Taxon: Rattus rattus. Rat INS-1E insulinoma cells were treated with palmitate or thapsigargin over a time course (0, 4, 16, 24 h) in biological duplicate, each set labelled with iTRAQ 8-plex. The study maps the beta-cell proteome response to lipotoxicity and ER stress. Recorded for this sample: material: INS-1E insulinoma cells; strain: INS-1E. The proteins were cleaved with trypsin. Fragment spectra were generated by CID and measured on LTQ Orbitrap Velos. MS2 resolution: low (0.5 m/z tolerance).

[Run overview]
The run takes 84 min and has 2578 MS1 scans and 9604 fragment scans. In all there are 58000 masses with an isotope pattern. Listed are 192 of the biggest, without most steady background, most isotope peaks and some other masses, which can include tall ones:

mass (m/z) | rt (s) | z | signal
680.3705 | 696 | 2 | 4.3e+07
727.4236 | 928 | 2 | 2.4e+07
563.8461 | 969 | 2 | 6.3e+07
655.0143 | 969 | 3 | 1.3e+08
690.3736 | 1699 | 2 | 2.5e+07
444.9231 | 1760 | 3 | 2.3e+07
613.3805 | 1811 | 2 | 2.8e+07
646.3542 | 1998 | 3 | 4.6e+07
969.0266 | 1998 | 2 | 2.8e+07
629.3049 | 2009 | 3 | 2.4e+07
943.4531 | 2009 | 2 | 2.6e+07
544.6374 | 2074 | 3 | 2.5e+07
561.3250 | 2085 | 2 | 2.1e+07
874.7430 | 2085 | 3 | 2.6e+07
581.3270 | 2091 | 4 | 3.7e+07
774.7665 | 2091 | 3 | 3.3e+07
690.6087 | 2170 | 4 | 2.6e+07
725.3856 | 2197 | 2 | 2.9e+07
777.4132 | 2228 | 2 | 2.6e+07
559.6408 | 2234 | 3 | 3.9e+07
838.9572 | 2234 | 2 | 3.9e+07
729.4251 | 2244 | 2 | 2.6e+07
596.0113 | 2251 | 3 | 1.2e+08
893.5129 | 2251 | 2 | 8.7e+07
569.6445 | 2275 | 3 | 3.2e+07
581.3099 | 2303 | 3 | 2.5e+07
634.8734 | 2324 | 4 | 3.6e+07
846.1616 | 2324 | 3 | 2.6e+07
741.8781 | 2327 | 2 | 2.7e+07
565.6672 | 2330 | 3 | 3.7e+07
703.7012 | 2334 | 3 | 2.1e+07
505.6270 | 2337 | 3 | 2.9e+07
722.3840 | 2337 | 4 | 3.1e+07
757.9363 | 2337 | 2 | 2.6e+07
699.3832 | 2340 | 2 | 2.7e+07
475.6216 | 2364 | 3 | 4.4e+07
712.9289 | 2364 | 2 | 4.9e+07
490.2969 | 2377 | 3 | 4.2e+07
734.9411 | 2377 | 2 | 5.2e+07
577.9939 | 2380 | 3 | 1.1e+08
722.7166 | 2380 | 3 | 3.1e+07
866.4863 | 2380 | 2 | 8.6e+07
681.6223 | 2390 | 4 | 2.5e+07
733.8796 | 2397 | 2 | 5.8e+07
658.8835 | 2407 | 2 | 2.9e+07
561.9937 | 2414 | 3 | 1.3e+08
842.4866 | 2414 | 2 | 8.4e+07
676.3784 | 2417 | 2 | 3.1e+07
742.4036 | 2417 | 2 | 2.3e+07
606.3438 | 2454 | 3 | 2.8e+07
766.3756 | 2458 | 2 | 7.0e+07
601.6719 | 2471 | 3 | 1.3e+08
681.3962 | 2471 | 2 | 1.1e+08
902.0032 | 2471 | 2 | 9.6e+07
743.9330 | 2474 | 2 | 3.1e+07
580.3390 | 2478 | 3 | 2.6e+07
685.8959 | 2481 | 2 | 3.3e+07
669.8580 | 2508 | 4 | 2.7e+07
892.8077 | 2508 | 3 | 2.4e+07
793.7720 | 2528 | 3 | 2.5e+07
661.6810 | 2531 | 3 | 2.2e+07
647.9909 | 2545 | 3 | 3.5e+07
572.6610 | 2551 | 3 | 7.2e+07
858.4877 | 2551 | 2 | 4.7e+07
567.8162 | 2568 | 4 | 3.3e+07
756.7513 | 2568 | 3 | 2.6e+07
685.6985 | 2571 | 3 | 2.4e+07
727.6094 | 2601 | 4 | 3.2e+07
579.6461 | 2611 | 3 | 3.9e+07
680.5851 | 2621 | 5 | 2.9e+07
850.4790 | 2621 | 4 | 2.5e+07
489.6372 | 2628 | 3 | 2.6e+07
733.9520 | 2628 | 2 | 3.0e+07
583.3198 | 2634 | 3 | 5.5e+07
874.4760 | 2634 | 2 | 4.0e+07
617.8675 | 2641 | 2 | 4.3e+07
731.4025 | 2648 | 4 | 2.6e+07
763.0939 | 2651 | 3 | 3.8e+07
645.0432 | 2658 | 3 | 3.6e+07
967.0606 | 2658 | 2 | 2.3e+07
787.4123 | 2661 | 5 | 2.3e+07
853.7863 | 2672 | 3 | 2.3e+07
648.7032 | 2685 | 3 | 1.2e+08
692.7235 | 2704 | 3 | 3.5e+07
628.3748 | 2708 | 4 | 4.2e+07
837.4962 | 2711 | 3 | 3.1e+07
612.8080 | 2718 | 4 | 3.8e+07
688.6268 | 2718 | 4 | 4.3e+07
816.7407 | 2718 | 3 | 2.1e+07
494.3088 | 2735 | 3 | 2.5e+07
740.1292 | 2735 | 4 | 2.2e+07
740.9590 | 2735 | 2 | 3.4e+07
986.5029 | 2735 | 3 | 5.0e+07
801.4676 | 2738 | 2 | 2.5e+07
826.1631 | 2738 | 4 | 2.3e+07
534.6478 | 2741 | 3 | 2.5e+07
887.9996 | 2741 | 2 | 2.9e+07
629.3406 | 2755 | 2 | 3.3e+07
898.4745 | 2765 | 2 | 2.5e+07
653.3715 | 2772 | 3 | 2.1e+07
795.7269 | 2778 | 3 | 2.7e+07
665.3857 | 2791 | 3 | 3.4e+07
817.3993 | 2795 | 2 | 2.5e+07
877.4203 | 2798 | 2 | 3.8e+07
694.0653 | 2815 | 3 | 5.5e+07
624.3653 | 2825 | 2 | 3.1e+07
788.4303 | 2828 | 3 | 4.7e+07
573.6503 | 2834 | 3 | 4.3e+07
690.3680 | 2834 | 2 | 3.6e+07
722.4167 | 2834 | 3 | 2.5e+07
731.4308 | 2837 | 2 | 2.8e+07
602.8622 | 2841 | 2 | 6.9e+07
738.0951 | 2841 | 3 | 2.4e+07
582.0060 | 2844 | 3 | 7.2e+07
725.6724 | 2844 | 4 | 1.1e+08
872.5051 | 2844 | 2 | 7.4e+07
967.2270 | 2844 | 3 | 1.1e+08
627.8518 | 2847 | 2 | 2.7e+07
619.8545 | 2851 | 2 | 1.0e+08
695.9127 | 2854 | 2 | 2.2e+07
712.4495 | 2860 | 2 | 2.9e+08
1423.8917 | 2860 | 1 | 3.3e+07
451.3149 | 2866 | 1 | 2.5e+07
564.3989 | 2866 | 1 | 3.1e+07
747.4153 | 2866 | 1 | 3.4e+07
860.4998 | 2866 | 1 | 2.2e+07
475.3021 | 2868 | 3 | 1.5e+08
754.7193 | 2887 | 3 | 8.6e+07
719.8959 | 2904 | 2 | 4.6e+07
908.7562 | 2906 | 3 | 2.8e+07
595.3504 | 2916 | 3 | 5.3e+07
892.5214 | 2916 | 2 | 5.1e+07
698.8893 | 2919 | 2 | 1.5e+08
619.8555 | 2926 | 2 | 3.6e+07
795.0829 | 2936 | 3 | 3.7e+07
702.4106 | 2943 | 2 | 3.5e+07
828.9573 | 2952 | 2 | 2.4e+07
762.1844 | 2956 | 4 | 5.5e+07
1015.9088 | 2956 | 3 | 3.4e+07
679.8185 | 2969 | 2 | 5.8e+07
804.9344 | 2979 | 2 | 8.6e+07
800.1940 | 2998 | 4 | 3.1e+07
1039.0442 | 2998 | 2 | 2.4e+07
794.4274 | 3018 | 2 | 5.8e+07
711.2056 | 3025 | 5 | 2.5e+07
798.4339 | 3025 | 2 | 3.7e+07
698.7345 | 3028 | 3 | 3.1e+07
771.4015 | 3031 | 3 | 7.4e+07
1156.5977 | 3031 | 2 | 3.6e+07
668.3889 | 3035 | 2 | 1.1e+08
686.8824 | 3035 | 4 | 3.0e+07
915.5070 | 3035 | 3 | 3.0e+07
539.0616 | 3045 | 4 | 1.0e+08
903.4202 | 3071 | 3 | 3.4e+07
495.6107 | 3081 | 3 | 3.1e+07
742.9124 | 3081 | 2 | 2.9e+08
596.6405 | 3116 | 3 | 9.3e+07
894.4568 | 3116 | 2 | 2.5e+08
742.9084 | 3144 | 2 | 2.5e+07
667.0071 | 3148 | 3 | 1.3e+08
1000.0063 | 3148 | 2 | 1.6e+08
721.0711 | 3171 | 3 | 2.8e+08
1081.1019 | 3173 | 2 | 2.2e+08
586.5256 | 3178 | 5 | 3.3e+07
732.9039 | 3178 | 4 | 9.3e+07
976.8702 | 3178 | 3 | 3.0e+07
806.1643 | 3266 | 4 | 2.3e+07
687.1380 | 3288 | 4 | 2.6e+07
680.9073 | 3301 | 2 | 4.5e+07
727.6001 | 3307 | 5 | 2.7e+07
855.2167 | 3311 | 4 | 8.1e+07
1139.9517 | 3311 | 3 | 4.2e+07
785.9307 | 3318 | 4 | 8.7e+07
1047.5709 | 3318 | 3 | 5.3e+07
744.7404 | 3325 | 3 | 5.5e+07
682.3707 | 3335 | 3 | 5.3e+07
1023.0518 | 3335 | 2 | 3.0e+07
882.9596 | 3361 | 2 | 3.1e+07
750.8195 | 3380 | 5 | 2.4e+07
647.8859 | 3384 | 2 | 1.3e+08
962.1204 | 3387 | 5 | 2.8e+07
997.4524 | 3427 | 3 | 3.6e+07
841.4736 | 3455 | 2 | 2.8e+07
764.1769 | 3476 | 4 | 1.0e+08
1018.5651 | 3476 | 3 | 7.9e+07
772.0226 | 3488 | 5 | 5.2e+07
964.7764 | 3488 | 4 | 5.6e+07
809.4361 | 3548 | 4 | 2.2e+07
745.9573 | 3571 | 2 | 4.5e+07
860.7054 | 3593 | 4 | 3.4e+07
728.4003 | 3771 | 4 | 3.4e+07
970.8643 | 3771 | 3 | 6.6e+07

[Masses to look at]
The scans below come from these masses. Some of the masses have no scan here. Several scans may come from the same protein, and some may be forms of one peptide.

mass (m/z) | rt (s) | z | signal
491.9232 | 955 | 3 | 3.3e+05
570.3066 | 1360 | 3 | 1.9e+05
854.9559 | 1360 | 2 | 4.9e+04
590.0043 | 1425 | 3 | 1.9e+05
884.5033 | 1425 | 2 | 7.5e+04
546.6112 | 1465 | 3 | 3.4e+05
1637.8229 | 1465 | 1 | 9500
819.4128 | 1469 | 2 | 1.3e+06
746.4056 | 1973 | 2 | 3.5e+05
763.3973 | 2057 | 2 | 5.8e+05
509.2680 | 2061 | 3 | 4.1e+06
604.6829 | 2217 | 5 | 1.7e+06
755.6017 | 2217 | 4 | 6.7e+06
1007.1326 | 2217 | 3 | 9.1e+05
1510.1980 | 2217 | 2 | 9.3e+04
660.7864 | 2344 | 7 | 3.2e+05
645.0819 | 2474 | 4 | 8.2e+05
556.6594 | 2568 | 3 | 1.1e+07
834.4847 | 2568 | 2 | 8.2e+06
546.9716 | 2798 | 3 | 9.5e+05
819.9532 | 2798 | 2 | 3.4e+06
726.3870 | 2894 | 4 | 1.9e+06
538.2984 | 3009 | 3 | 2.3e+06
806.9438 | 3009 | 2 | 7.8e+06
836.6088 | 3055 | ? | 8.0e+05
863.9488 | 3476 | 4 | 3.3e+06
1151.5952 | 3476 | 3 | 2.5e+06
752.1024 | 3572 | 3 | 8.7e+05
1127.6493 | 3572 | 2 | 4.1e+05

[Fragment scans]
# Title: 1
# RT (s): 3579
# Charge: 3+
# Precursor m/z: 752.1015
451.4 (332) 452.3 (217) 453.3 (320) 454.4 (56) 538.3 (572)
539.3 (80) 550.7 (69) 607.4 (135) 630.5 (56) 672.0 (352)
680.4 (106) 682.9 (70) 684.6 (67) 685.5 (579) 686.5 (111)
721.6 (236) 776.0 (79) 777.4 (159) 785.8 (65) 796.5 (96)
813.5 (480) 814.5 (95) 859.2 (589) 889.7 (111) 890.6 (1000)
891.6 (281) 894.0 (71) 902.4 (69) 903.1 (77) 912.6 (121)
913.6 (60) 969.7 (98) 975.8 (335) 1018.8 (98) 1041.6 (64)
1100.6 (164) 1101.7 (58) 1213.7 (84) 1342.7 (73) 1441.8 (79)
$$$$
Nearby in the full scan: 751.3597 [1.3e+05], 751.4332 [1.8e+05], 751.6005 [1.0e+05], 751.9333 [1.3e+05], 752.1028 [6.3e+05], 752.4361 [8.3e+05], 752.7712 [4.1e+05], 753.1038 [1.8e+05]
Peak assignments: y1 +K[iTRAQ8plex] = 451.4, y2 +S = 538.3, y3 +F = 685.5, y4 +Q = 813.5, y5 +V = 912.6, y6 +E = 1041.6, y9^2 +PIL = 682.9, b4 = 777.4, b5 +I = 890.6, b7 +PI = 1100.6, b8 +L = 1213.7, b8^2 = 607.4, b9 +E = 1342.7, b9^2 = 672.0, b10 +V = 1441.8, b10^2 = 721.6, b12^2 +QF = 859.2, y4-NH3 = 796.5, b6-H2O = 969.7, y2 13C = 539.3, y3 13C = 686.5, y4 13C = 814.5, b5 13C = 891.6, y5 13C = 913.6, b7 13C = 1101.7
Proposed peptide: [iTRAQ8plex]-M[Oxidation]PEVIPILEVQFSK[iTRAQ8plex]
Certainty: 99%

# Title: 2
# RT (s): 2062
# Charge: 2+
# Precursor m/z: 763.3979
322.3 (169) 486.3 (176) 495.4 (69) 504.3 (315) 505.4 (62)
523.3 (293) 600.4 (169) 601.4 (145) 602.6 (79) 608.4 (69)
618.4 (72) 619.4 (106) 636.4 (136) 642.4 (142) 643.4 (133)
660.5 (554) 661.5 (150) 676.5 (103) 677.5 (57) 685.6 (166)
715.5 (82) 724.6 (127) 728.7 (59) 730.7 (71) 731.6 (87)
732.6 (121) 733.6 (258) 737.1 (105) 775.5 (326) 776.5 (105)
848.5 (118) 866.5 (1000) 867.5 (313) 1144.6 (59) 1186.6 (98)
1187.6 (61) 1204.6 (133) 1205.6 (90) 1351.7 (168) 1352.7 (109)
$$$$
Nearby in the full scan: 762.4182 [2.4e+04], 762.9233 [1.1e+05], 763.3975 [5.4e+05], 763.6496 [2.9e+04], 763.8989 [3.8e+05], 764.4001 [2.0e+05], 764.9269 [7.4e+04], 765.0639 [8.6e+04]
Peak assignments: y5 = 660.5, y6 +D = 775.5, b1 +[iTRAQ8plex]-W[Dioxidation] = 523.3, b2 +I = 636.4, b4 +DD = 866.5, b8 = 1351.7, b8^2 = 676.5, y5-H2O = 642.4, b2-H2O = 618.4, b2-NH3 = 619.4, b4-H2O = 848.5, b7-H2O = 1204.6, a1 = 495.4, a2 = 608.4, y5 13C = 661.5, y6 13C = 776.5, b4 13C = 867.5, b7-H2O 13C = 1205.6, b8 13C = 1352.7
Proposed peptide: [iTRAQ8plex]-W[Dioxidation]IDDVRTER
Certainty: 90%

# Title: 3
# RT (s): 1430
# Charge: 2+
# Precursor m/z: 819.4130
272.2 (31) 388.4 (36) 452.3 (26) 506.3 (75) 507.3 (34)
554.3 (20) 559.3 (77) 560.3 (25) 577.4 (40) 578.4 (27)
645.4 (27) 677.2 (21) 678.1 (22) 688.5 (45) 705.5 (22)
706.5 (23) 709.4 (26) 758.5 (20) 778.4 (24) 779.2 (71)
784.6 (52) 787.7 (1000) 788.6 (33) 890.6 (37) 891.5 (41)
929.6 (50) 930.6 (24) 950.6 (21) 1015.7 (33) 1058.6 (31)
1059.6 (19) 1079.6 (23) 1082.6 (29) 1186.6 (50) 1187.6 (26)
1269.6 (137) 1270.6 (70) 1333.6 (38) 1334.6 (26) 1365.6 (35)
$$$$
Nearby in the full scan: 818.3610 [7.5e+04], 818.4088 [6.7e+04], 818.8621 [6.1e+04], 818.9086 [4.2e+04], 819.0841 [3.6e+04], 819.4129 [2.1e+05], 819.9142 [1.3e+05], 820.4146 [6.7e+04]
Peak assignments: y5 = 559.3, y6 +E = 688.5, y8 +LQ = 929.6, y9 +E = 1058.6, y10 +Q = 1186.6, b1 +[iTRAQ8plex]-M[Oxidation] = 452.3, b3 +QE = 709.4, b5 +LQ = 950.6, b6 +E = 1079.6, y5 13C = 560.3, y8 13C = 930.6, y9 13C = 1059.6, y10 13C = 1187.6
Proposed peptide: [iTRAQ8plex]-M[Oxidation]QELQEAQNAR
Certainty: 90%

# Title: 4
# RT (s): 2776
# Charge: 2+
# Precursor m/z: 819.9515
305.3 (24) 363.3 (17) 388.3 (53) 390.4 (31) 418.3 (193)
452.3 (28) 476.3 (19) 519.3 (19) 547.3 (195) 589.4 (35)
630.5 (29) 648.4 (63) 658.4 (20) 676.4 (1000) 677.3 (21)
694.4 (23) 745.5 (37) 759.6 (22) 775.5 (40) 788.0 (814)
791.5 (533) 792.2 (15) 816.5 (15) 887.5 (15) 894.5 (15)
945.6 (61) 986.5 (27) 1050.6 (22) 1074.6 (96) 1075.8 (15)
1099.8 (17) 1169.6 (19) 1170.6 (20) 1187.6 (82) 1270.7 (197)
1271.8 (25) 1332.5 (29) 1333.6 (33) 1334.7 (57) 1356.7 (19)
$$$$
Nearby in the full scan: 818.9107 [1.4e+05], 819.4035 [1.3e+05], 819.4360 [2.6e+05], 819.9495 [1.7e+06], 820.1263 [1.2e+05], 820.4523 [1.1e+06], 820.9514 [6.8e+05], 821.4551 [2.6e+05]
Peak assignments: y3 +STR = 363.3, y4 +I = 476.3, y5 +I = 589.4, y7 +GV = 745.5, y9 +EA = 945.6, y10 +E = 1074.6, y11 +I = 1187.6, b1 +[iTRAQ8plex]-M[Oxidation] = 452.3, b3 +IE = 694.4, b5 +EA = 894.5, b7 +GV = 1050.6, b2-H2O = 547.3, b3-H2O = 676.4
Proposed peptide: [iTRAQ8plex]-M[Oxidation]IEEAGVIISTR
Certainty: 99%

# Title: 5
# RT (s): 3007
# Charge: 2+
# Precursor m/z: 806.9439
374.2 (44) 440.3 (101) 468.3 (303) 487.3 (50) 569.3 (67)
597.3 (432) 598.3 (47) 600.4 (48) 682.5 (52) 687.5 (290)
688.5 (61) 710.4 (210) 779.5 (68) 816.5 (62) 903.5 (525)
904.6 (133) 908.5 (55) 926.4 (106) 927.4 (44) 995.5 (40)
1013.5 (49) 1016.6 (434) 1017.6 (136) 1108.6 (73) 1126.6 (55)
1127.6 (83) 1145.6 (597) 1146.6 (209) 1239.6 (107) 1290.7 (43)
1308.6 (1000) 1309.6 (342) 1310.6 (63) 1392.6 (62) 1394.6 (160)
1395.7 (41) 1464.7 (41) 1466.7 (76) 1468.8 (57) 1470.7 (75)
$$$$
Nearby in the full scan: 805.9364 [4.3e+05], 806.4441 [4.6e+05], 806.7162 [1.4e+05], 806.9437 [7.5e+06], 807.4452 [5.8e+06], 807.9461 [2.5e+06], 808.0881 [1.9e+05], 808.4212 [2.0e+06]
Peak assignments: y3 +AQR = 374.2, y4 +L = 487.3, y5 +L = 600.4, y6 +S = 687.5, y7 +E = 816.5, y8 +S = 903.5, y9 +I = 1016.6, y10 +E = 1145.6, b1 +[iTRAQ8plex]-Y = 468.3, b2 +E = 597.3, b3 +I = 710.4, b5 +SE = 926.4, b6 +S = 1013.5, b7 +L = 1126.6, b8 +L = 1239.6, y10-H2O = 1127.6, b4-H2O = 779.5, b5-H2O = 908.5, b6-H2O = 995.5, b7-H2O = 1108.6, a1 = 440.3, a2 = 569.3, a3 = 682.5, b2 13C = 598.3, y6 13C = 688.5, y8 13C = 904.6, b5 13C = 927.4, y9 13C = 1017.6, y10 13C = 1146.6
Proposed peptide: [iTRAQ8plex]-YEISESLLAQR
Certainty: 99%

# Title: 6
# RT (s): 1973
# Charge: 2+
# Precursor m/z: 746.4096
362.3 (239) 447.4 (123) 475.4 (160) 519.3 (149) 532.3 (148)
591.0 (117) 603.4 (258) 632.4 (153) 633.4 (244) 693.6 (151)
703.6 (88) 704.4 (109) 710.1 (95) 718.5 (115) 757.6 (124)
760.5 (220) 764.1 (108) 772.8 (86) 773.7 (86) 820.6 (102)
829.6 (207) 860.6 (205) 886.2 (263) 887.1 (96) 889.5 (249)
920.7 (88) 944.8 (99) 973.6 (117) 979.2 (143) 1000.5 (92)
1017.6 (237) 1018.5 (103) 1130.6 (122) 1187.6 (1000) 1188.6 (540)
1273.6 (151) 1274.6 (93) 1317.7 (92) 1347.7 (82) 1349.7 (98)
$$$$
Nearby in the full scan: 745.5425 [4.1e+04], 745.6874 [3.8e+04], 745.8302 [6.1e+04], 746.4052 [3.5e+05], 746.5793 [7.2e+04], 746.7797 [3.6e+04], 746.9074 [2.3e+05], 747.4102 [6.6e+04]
Peak assignments: y4 = 519.3, y5 +L = 632.4, y6 +Q = 760.5, y7 +E = 889.5, y8 +Q = 1017.6, y9 +L = 1130.6, b1 +[iTRAQ8plex]-G = 362.3, b2 +L = 475.4, b3 +Q = 603.4, b5 +EQ = 860.6, b6 +L = 973.6, b9 +SQE = 1317.7, y8-NH3 = 1000.5, a2 = 447.4, y8 13C = 1018.5
Proposed peptide: [iTRAQ8plex]-GLQEQLSQER
Certainty: 99%

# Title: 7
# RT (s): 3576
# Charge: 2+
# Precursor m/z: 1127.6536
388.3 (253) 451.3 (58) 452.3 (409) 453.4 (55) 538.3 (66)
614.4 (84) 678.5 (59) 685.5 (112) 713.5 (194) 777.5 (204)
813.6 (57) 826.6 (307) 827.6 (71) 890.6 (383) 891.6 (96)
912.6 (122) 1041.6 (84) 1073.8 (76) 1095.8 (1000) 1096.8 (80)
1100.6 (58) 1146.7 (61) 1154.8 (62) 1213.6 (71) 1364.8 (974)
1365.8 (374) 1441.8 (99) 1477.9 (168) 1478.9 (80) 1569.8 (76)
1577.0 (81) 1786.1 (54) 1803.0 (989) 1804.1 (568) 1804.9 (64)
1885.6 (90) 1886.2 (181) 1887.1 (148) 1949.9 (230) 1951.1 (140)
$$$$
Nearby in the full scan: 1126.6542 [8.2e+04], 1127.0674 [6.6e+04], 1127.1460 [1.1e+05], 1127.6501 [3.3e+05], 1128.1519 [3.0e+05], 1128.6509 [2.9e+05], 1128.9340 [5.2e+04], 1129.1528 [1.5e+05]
Same neutral mass as scan 1, in a different charge state and at about the same time. Recurring here: scan 1's b8, b10, y1, y2, y3, y4, y5 and y6.
Peak assignments: y1 +K[iTRAQ8plex] = 451.3, y2 +S = 538.3, y3 +F = 685.5, y4 +Q = 813.6, y5 +V = 912.6, y6 +E = 1041.6, y7 +L = 1154.8, y9 +PI = 1364.8, y10 +I = 1477.9, y11 +V = 1577.0, y13 +PE = 1803.0, b1 +[iTRAQ8plex]-M[Oxidation] = 452.3, b3 +PE = 678.5, b4 +V = 777.5, b5 +I = 890.6, b7 +PI = 1100.6, b8 +L = 1213.6, b10 +EV = 1441.8, b11 +Q = 1569.8, b1 13C = 453.4, b5 13C = 891.6, y9 13C = 1365.8, y10 13C = 1478.9
Proposed peptide: [iTRAQ8plex]-M[Oxidation]PEVIPILEVQFSK[iTRAQ8plex]
Certainty: 99%

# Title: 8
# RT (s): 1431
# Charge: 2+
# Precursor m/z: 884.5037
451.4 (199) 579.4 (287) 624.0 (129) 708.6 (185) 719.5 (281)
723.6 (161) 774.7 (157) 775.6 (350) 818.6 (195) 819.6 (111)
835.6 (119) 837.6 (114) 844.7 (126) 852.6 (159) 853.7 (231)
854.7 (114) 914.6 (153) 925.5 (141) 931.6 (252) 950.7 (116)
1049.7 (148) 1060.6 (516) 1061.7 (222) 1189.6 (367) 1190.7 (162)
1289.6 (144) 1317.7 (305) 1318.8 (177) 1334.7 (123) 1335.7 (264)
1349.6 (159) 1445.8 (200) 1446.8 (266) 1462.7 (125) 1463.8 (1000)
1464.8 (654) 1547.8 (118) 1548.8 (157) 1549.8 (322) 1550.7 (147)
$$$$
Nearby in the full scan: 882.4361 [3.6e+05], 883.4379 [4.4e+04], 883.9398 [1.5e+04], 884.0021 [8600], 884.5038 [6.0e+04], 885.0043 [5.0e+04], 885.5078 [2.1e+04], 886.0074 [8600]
Peak assignments: y1 +K[iTRAQ8plex] = 451.4, y3 +GA = 579.4, y4 +E = 708.6, y5 +E = 837.6, y6 +L = 950.7, y7 +V = 1049.7, b3 +[iTRAQ8plex]-REE = 719.5, b4 +V = 818.6, b5 +L = 931.6, b6 +E = 1060.6, b7 +E = 1189.6, b8^2 +G = 624.0, b9 +A = 1317.7, b5-NH3 = 914.6, b4 13C = 819.6, b6 13C = 1061.7, b7 13C = 1190.7, b9 13C = 1318.8
Proposed peptide: [iTRAQ8plex]-REEVLEEGAK[iTRAQ8plex]
Certainty: 99%

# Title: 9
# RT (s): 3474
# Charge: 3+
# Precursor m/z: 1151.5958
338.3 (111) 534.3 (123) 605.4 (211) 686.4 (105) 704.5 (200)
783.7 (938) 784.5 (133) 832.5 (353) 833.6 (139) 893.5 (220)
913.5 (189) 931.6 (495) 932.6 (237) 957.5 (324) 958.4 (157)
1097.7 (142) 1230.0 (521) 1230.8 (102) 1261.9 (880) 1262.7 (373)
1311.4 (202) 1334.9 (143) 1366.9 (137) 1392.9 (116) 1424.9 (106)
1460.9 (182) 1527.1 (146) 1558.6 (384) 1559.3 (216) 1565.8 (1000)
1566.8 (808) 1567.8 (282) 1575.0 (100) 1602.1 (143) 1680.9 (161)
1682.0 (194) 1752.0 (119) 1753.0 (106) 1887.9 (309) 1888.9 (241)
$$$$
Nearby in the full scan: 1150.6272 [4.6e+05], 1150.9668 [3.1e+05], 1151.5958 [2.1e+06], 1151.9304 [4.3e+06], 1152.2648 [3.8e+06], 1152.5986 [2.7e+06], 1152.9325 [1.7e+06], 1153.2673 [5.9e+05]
Peak assignments: y6 = 1097.7, y10 = 1565.8, y10^2 = 783.7, y11 +D = 1680.9, y12 +A = 1752.0, y19^2 = 1261.9, y20^2 +V = 1311.4, y22^2 +VQ = 1424.9, y25^2 +PVA = 1558.6, y26^2 +S = 1602.1, b3 +[Acetyl]-AHS = 338.3, b5 +PV = 534.3, b6 +A = 605.4, b7 +V = 704.5, b8 +Q = 832.5, b9 +V = 931.6, b18 = 1887.9, b7-H2O = 686.4, b9-H2O = 913.5, b8 13C = 833.6, b9 13C = 932.6, y10 13C = 1566.8, y11 13C = 1682.0, y12 13C = 1753.0, b18 13C = 1888.9
Proposed peptide: [Acetyl]-AHSPVAVQVPGM[Oxidation]QNNIADPEELFTK[iTRAQ8plex]LER
Certainty: 90%

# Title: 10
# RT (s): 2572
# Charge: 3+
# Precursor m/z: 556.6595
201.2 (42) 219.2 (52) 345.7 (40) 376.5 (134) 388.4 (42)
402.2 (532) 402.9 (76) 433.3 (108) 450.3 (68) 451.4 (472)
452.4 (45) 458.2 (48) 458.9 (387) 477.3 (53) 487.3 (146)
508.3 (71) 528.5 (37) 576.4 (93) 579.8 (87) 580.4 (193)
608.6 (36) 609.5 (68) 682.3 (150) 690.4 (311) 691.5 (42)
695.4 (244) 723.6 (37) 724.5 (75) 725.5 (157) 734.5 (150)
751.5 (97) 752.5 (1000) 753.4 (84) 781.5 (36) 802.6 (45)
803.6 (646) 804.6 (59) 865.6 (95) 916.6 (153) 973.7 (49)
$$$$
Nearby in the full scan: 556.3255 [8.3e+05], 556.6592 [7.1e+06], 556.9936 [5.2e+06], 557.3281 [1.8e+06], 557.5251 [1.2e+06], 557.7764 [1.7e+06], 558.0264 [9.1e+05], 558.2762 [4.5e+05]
Peak assignments: y1 +K[iTRAQ8plex] = 451.4, y2 +E = 580.4, y3 +D = 695.4, y4 +G = 752.5, y5 +L = 865.6, y5^2 = 433.3, b2 +[iTRAQ8plex]-AT = 477.3, b3 +V = 576.4, b4 +N = 690.4, b5 +L = 803.6, b5^2 = 402.2, b6 +L = 916.6, b6^2 = 458.9, b7 +G = 973.7, b7^2 = 487.3, b9^2 +DE = 609.5, y4-H2O = 734.5, y1 13C = 452.4, b4 13C = 691.5, y4 13C = 753.4, b5 13C = 804.6
Proposed peptide: [iTRAQ8plex]-ATVNLLGDEK[iTRAQ8plex]
Certainty: 90%

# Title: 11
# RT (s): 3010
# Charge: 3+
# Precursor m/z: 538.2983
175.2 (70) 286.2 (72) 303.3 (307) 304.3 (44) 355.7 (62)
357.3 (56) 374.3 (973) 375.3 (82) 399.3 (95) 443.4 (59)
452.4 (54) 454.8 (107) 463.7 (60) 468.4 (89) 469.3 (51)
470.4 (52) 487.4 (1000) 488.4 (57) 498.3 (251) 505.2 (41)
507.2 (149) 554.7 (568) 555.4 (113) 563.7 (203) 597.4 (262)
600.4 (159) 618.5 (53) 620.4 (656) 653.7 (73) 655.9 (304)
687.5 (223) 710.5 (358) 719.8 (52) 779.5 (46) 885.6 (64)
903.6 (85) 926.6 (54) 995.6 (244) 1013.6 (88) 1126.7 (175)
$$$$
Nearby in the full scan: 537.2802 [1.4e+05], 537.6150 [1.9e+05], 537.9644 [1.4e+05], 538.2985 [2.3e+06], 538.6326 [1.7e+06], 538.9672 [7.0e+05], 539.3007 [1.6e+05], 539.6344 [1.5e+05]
Same neutral mass as scan 5, in a different charge state and at about the same time. Shared peaks include scan 5's b5, b6, b7, y3, y4, y5, y6 and y8.
Peak assignments: y1 +R = 175.2, y2 +Q = 303.3, y3 +A = 374.3, y4 +L = 487.4, y5 +L = 600.4, y6 +S = 687.5, y8 +SE = 903.6, y8^2 = 452.4, b1 +[iTRAQ8plex]-Y = 468.4, b2 +E = 597.4, b3 +I = 710.5, b4^2 +S = 399.3, b5 +E = 926.6, b5^2 = 463.7, b6 +S = 1013.6, b6^2 = 507.2, b7 +L = 1126.7, b7^2 = 563.7, b8^2 +L = 620.4, b9^2 +A = 655.9, y2-NH3 = 286.2, y3-NH3 = 357.3, y4-NH3 = 470.4, y8-H2O = 885.6, y8-H2O^2 = 443.4, b4-H2O = 779.5, b5-H2O^2 = 454.8, b6-H2O = 995.6, b6-H2O^2 = 498.3, b7-H2O^2 = 554.7, y3 13C = 375.3, y4 13C = 488.4
Proposed peptide: [iTRAQ8plex]-YEISESLLAQR
Certainty: 99%

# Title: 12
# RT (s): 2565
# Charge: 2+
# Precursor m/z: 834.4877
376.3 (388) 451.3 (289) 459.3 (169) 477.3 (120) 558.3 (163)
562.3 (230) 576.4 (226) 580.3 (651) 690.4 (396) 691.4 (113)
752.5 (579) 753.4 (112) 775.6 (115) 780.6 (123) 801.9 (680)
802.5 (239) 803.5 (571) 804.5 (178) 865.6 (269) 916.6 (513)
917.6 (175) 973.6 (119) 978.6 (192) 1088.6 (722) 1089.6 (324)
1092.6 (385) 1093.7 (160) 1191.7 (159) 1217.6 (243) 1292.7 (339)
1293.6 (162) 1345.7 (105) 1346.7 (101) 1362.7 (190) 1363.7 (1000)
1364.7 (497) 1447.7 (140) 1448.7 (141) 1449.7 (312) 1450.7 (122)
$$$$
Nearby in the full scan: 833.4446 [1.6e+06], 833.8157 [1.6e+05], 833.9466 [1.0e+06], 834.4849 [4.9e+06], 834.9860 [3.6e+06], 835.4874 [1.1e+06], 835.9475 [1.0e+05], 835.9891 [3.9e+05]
Same neutral mass as scan 10, in a different charge state and at about the same time. Recurring here: that scan's b4, b5, b6, b7, y1, y2, y4 and y5.
Peak assignments: y1 +K[iTRAQ8plex] = 451.3, y2 +E = 580.3, y4 +GD = 752.5, y5 +L = 865.6, y6 +L = 978.6, y7 +N = 1092.6, y8 +V = 1191.7, y9 +T = 1292.7, b1 +[iTRAQ8plex]-A = 376.3, b2 +T = 477.3, b3 +V = 576.4, b4 +N = 690.4, b5 +L = 803.5, b6 +L = 916.6, b7 +G = 973.6, b8 +D = 1088.6, b9 +E = 1217.6, y2-H2O = 562.3, b2-H2O = 459.3, b3-H2O = 558.3, a5 = 775.6, b4 13C = 691.4, y4 13C = 753.4, b5 13C = 804.5, b6 13C = 917.6, b8 13C = 1089.6, y7 13C = 1093.7, y9 13C = 1293.6
Proposed peptide: [iTRAQ8plex]-ATVNLLGDEK[iTRAQ8plex]
Certainty: 99%

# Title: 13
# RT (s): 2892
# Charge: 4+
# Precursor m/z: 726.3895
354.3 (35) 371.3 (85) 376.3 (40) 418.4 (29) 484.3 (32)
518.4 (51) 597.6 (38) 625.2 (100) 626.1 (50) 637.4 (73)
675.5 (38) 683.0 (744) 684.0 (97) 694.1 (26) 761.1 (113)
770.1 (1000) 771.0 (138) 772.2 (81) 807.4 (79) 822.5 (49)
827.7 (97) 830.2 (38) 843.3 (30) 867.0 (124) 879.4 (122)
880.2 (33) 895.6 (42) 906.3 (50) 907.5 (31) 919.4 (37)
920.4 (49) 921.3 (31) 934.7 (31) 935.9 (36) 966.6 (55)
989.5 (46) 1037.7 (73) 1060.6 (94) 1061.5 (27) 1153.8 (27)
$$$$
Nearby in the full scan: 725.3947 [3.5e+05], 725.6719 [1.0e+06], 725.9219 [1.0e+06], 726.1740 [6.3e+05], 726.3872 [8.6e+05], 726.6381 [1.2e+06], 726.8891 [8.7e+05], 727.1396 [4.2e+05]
Peak assignments: y3 +PVR = 371.3, y4 +L = 484.3, y7 +PQL = 822.5, y9 +SG = 966.6, y10 +A = 1037.7, y14^2 = 770.1, y15^2 +D = 827.7, y17^2 +VD = 934.7, b1 +[iTRAQ8plex]-A = 376.3, b3 +FN = 637.4, b6^2 +IER = 518.4, b8^2 +VD = 625.2, b9^2 +D = 683.0, y14-H2O^2 = 761.1, b5 or y8 = 879.4
Proposed peptide: [iTRAQ8plex]-AFNIERVDDERSEASGPQLLPVR
Certainty: 99%

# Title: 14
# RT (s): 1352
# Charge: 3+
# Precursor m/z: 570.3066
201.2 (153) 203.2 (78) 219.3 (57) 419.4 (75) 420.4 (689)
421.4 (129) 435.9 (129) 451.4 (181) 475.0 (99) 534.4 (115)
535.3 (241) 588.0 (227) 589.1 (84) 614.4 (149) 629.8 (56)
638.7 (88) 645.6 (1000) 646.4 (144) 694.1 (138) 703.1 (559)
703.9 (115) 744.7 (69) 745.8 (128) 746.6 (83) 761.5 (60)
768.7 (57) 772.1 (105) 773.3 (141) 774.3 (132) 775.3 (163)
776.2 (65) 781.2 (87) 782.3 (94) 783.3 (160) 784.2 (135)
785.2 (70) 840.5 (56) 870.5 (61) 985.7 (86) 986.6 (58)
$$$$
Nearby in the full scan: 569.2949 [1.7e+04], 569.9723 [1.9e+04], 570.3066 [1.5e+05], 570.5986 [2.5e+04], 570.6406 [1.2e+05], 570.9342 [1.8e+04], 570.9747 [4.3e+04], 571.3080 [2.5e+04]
Peak assignments: y1 +K[iTRAQ8plex] = 451.4, y2 +Y = 614.4, y3 +F = 761.5, y6^2 +REQ = 588.0, y7^2 +D = 645.6, b1 +[iTRAQ8plex]-D = 420.4, b2 +D = 535.3, b5^2 +REQ = 475.0, b7^2 +FY = 629.8, b1 13C = 421.4
Proposed peptide: [iTRAQ8plex]-DDREQFYK[iTRAQ8plex]
Certainty: 95%

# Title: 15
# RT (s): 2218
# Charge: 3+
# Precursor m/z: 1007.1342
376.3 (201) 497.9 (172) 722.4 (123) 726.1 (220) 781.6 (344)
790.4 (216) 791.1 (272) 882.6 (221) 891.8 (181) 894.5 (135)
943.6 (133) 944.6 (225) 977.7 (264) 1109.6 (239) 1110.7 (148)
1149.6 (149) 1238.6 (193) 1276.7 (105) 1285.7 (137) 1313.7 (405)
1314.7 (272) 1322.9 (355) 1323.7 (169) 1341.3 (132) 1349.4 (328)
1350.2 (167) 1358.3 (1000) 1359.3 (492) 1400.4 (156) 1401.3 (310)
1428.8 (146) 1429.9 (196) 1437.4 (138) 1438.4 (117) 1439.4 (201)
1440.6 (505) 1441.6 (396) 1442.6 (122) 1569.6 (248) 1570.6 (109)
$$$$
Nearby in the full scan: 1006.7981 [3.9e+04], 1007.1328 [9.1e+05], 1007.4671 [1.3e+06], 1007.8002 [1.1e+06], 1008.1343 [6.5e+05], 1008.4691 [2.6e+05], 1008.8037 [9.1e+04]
Peak assignments: y5^2 = 497.9, y6 +D = 1109.6, y8 +GF = 1313.7, y9^2 +H = 726.1, y10^2 +E = 790.4, y12^2 +SD = 891.8, y16^2 = 1149.6, y19^2 +GC[Carbamidomethyl]E = 1322.9, b1 +[iTRAQ8plex]-A = 376.3, b4 +GC[Carbamidomethyl]E = 722.4, b8 = 1238.6, b10 +SD = 1440.6, b11 +E = 1569.6, y10-H2O^2 = 781.6, b13^2 or y12-H2O^2 = 882.6, y6 13C = 1110.7, y8 13C = 1314.7, b10 13C = 1441.6, b11 13C = 1570.6
Proposed peptide: [iTRAQ8plex]-AGC[Carbamidomethyl]EC[Carbamidomethyl]LNESDEHGFDNC[Carbamidomethyl]LRK[iTRAQ8plex]
Certainty: 90%

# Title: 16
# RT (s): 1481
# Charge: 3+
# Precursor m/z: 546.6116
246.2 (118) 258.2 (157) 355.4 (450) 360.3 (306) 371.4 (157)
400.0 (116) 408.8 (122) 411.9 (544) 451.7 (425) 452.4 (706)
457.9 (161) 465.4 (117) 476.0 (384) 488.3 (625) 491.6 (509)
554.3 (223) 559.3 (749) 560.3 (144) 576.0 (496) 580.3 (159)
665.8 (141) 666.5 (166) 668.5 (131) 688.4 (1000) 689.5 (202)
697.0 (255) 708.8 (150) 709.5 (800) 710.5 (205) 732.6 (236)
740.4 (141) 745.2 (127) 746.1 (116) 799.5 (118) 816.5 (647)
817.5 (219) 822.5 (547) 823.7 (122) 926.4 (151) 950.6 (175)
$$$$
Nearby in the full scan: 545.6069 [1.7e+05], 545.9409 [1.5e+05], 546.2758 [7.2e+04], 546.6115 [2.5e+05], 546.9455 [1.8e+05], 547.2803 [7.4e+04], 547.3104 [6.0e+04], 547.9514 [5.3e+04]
Same neutral mass as scan 3, in a different charge state. The peaks in common include that scan's b1, b3, b5, y5 and y6.
Peak assignments: y2 +AR = 246.2, y3 +N = 360.3, y4 +Q = 488.3, y5 +A = 559.3, y6 +E = 688.4, y7 +Q = 816.5, y7^2 = 408.8, y8^2 +L = 465.4, b1 +[iTRAQ8plex]-M[Oxidation] = 452.4, b2 +Q = 580.3, b3 +E = 709.5, b4 +L = 822.5, b5 +Q = 950.6, b5^2 = 476.0, b7^2 +EA = 576.0, b9^2 +QN = 697.0, b10^2 +A = 732.6, y7-NH3 = 799.5, y7-H2O^2 = 400.0, y5 13C = 560.3, y6 13C = 689.5, b3 13C = 710.5, y7 13C = 817.5, b4 13C = 823.7
Proposed peptide: [iTRAQ8plex]-M[Oxidation]QELQEAQNAR
Certainty: 99%

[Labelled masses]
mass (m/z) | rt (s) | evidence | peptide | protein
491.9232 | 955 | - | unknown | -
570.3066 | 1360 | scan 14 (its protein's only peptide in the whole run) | [iTRAQ8plex]-DDREQFYK[iTRAQ8plex] | Ube2g2 (rests on one peptide)
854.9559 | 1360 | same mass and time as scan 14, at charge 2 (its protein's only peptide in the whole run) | [iTRAQ8plex]-DDREQFYK[iTRAQ8plex] | Ube2g2 (rests on one peptide)
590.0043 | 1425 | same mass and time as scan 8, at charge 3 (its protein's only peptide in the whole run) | [iTRAQ8plex]-REEVLEEGAK[iTRAQ8plex] | Map1a (rests on one peptide)
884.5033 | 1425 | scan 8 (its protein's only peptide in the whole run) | [iTRAQ8plex]-REEVLEEGAK[iTRAQ8plex] | Map1a (rests on one peptide)
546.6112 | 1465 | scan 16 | [iTRAQ8plex]-M[Oxidation]QELQEAQNAR | Tjp2
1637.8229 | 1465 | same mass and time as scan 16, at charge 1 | [iTRAQ8plex]-M[Oxidation]QELQEAQNAR | Tjp2
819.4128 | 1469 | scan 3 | [iTRAQ8plex]-M[Oxidation]QELQEAQNAR | Tjp2
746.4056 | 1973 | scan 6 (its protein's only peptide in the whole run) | [iTRAQ8plex]-GLQEQLSQER | Mtcl2 (rests on one peptide)
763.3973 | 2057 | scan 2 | [iTRAQ8plex]-W[Dioxidation]IDDVRTER | Rab6a
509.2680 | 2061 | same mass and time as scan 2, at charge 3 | [iTRAQ8plex]-W[Dioxidation]IDDVRTER | Rab6a
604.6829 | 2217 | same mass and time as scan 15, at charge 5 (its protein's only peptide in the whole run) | [iTRAQ8plex]-AGC[Carbamidomethyl]EC[Carbamidomethyl]LNESDEHGFDNC[Carbamidomethyl]LRK[iTRAQ8plex] | Txnl1 (rests on one peptide)
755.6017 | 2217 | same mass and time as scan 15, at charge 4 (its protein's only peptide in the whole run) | [iTRAQ8plex]-AGC[Carbamidomethyl]EC[Carbamidomethyl]LNESDEHGFDNC[Carbamidomethyl]LRK[iTRAQ8plex] | Txnl1 (rests on one peptide)
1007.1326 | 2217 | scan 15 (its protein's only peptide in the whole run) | [iTRAQ8plex]-AGC[Carbamidomethyl]EC[Carbamidomethyl]LNESDEHGFDNC[Carbamidomethyl]LRK[iTRAQ8plex] | Txnl1 (rests on one peptide)
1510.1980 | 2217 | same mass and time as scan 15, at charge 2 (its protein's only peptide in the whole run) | [iTRAQ8plex]-AGC[Carbamidomethyl]EC[Carbamidomethyl]LNESDEHGFDNC[Carbamidomethyl]LRK[iTRAQ8plex] | Txnl1 (rests on one peptide)
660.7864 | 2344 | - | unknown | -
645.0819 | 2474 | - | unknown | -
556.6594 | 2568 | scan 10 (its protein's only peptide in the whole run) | [iTRAQ8plex]-ATVNLLGDEK[iTRAQ8plex] | Reep5 (rests on one peptide)
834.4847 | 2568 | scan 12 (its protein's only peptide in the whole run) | [iTRAQ8plex]-ATVNLLGDEK[iTRAQ8plex] | Reep5 (rests on one peptide)
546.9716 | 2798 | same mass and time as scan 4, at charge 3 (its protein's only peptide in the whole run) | [iTRAQ8plex]-M[Oxidation]IEEAGVIISTR | Acot7 (rests on one peptide)
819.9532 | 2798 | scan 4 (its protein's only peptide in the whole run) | [iTRAQ8plex]-M[Oxidation]IEEAGVIISTR | Acot7 (rests on one peptide)
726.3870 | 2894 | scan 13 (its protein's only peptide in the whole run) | [iTRAQ8plex]-AFNIERVDDERSEASGPQLLPVR | Nadk2 (rests on one peptide)
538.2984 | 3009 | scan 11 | [iTRAQ8plex]-YEISESLLAQR | Sytl4
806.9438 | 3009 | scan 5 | [iTRAQ8plex]-YEISESLLAQR | Sytl4
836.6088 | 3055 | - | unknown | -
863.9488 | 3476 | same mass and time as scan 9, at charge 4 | [Acetyl]-AHSPVAVQVPGM[Oxidation]QNNIADPEELFTK[iTRAQ8plex]LER | a variant or close relative of Stk24
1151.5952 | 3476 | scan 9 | [Acetyl]-AHSPVAVQVPGM[Oxidation]QNNIADPEELFTK[iTRAQ8plex]LER | a variant or close relative of Stk24
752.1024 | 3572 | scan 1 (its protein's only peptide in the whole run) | [iTRAQ8plex]-M[Oxidation]PEVIPILEVQFSK[iTRAQ8plex] | Snap47 (rests on one peptide)
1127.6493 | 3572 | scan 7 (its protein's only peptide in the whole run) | [iTRAQ8plex]-M[Oxidation]PEVIPILEVQFSK[iTRAQ8plex] | Snap47 (rests on one peptide)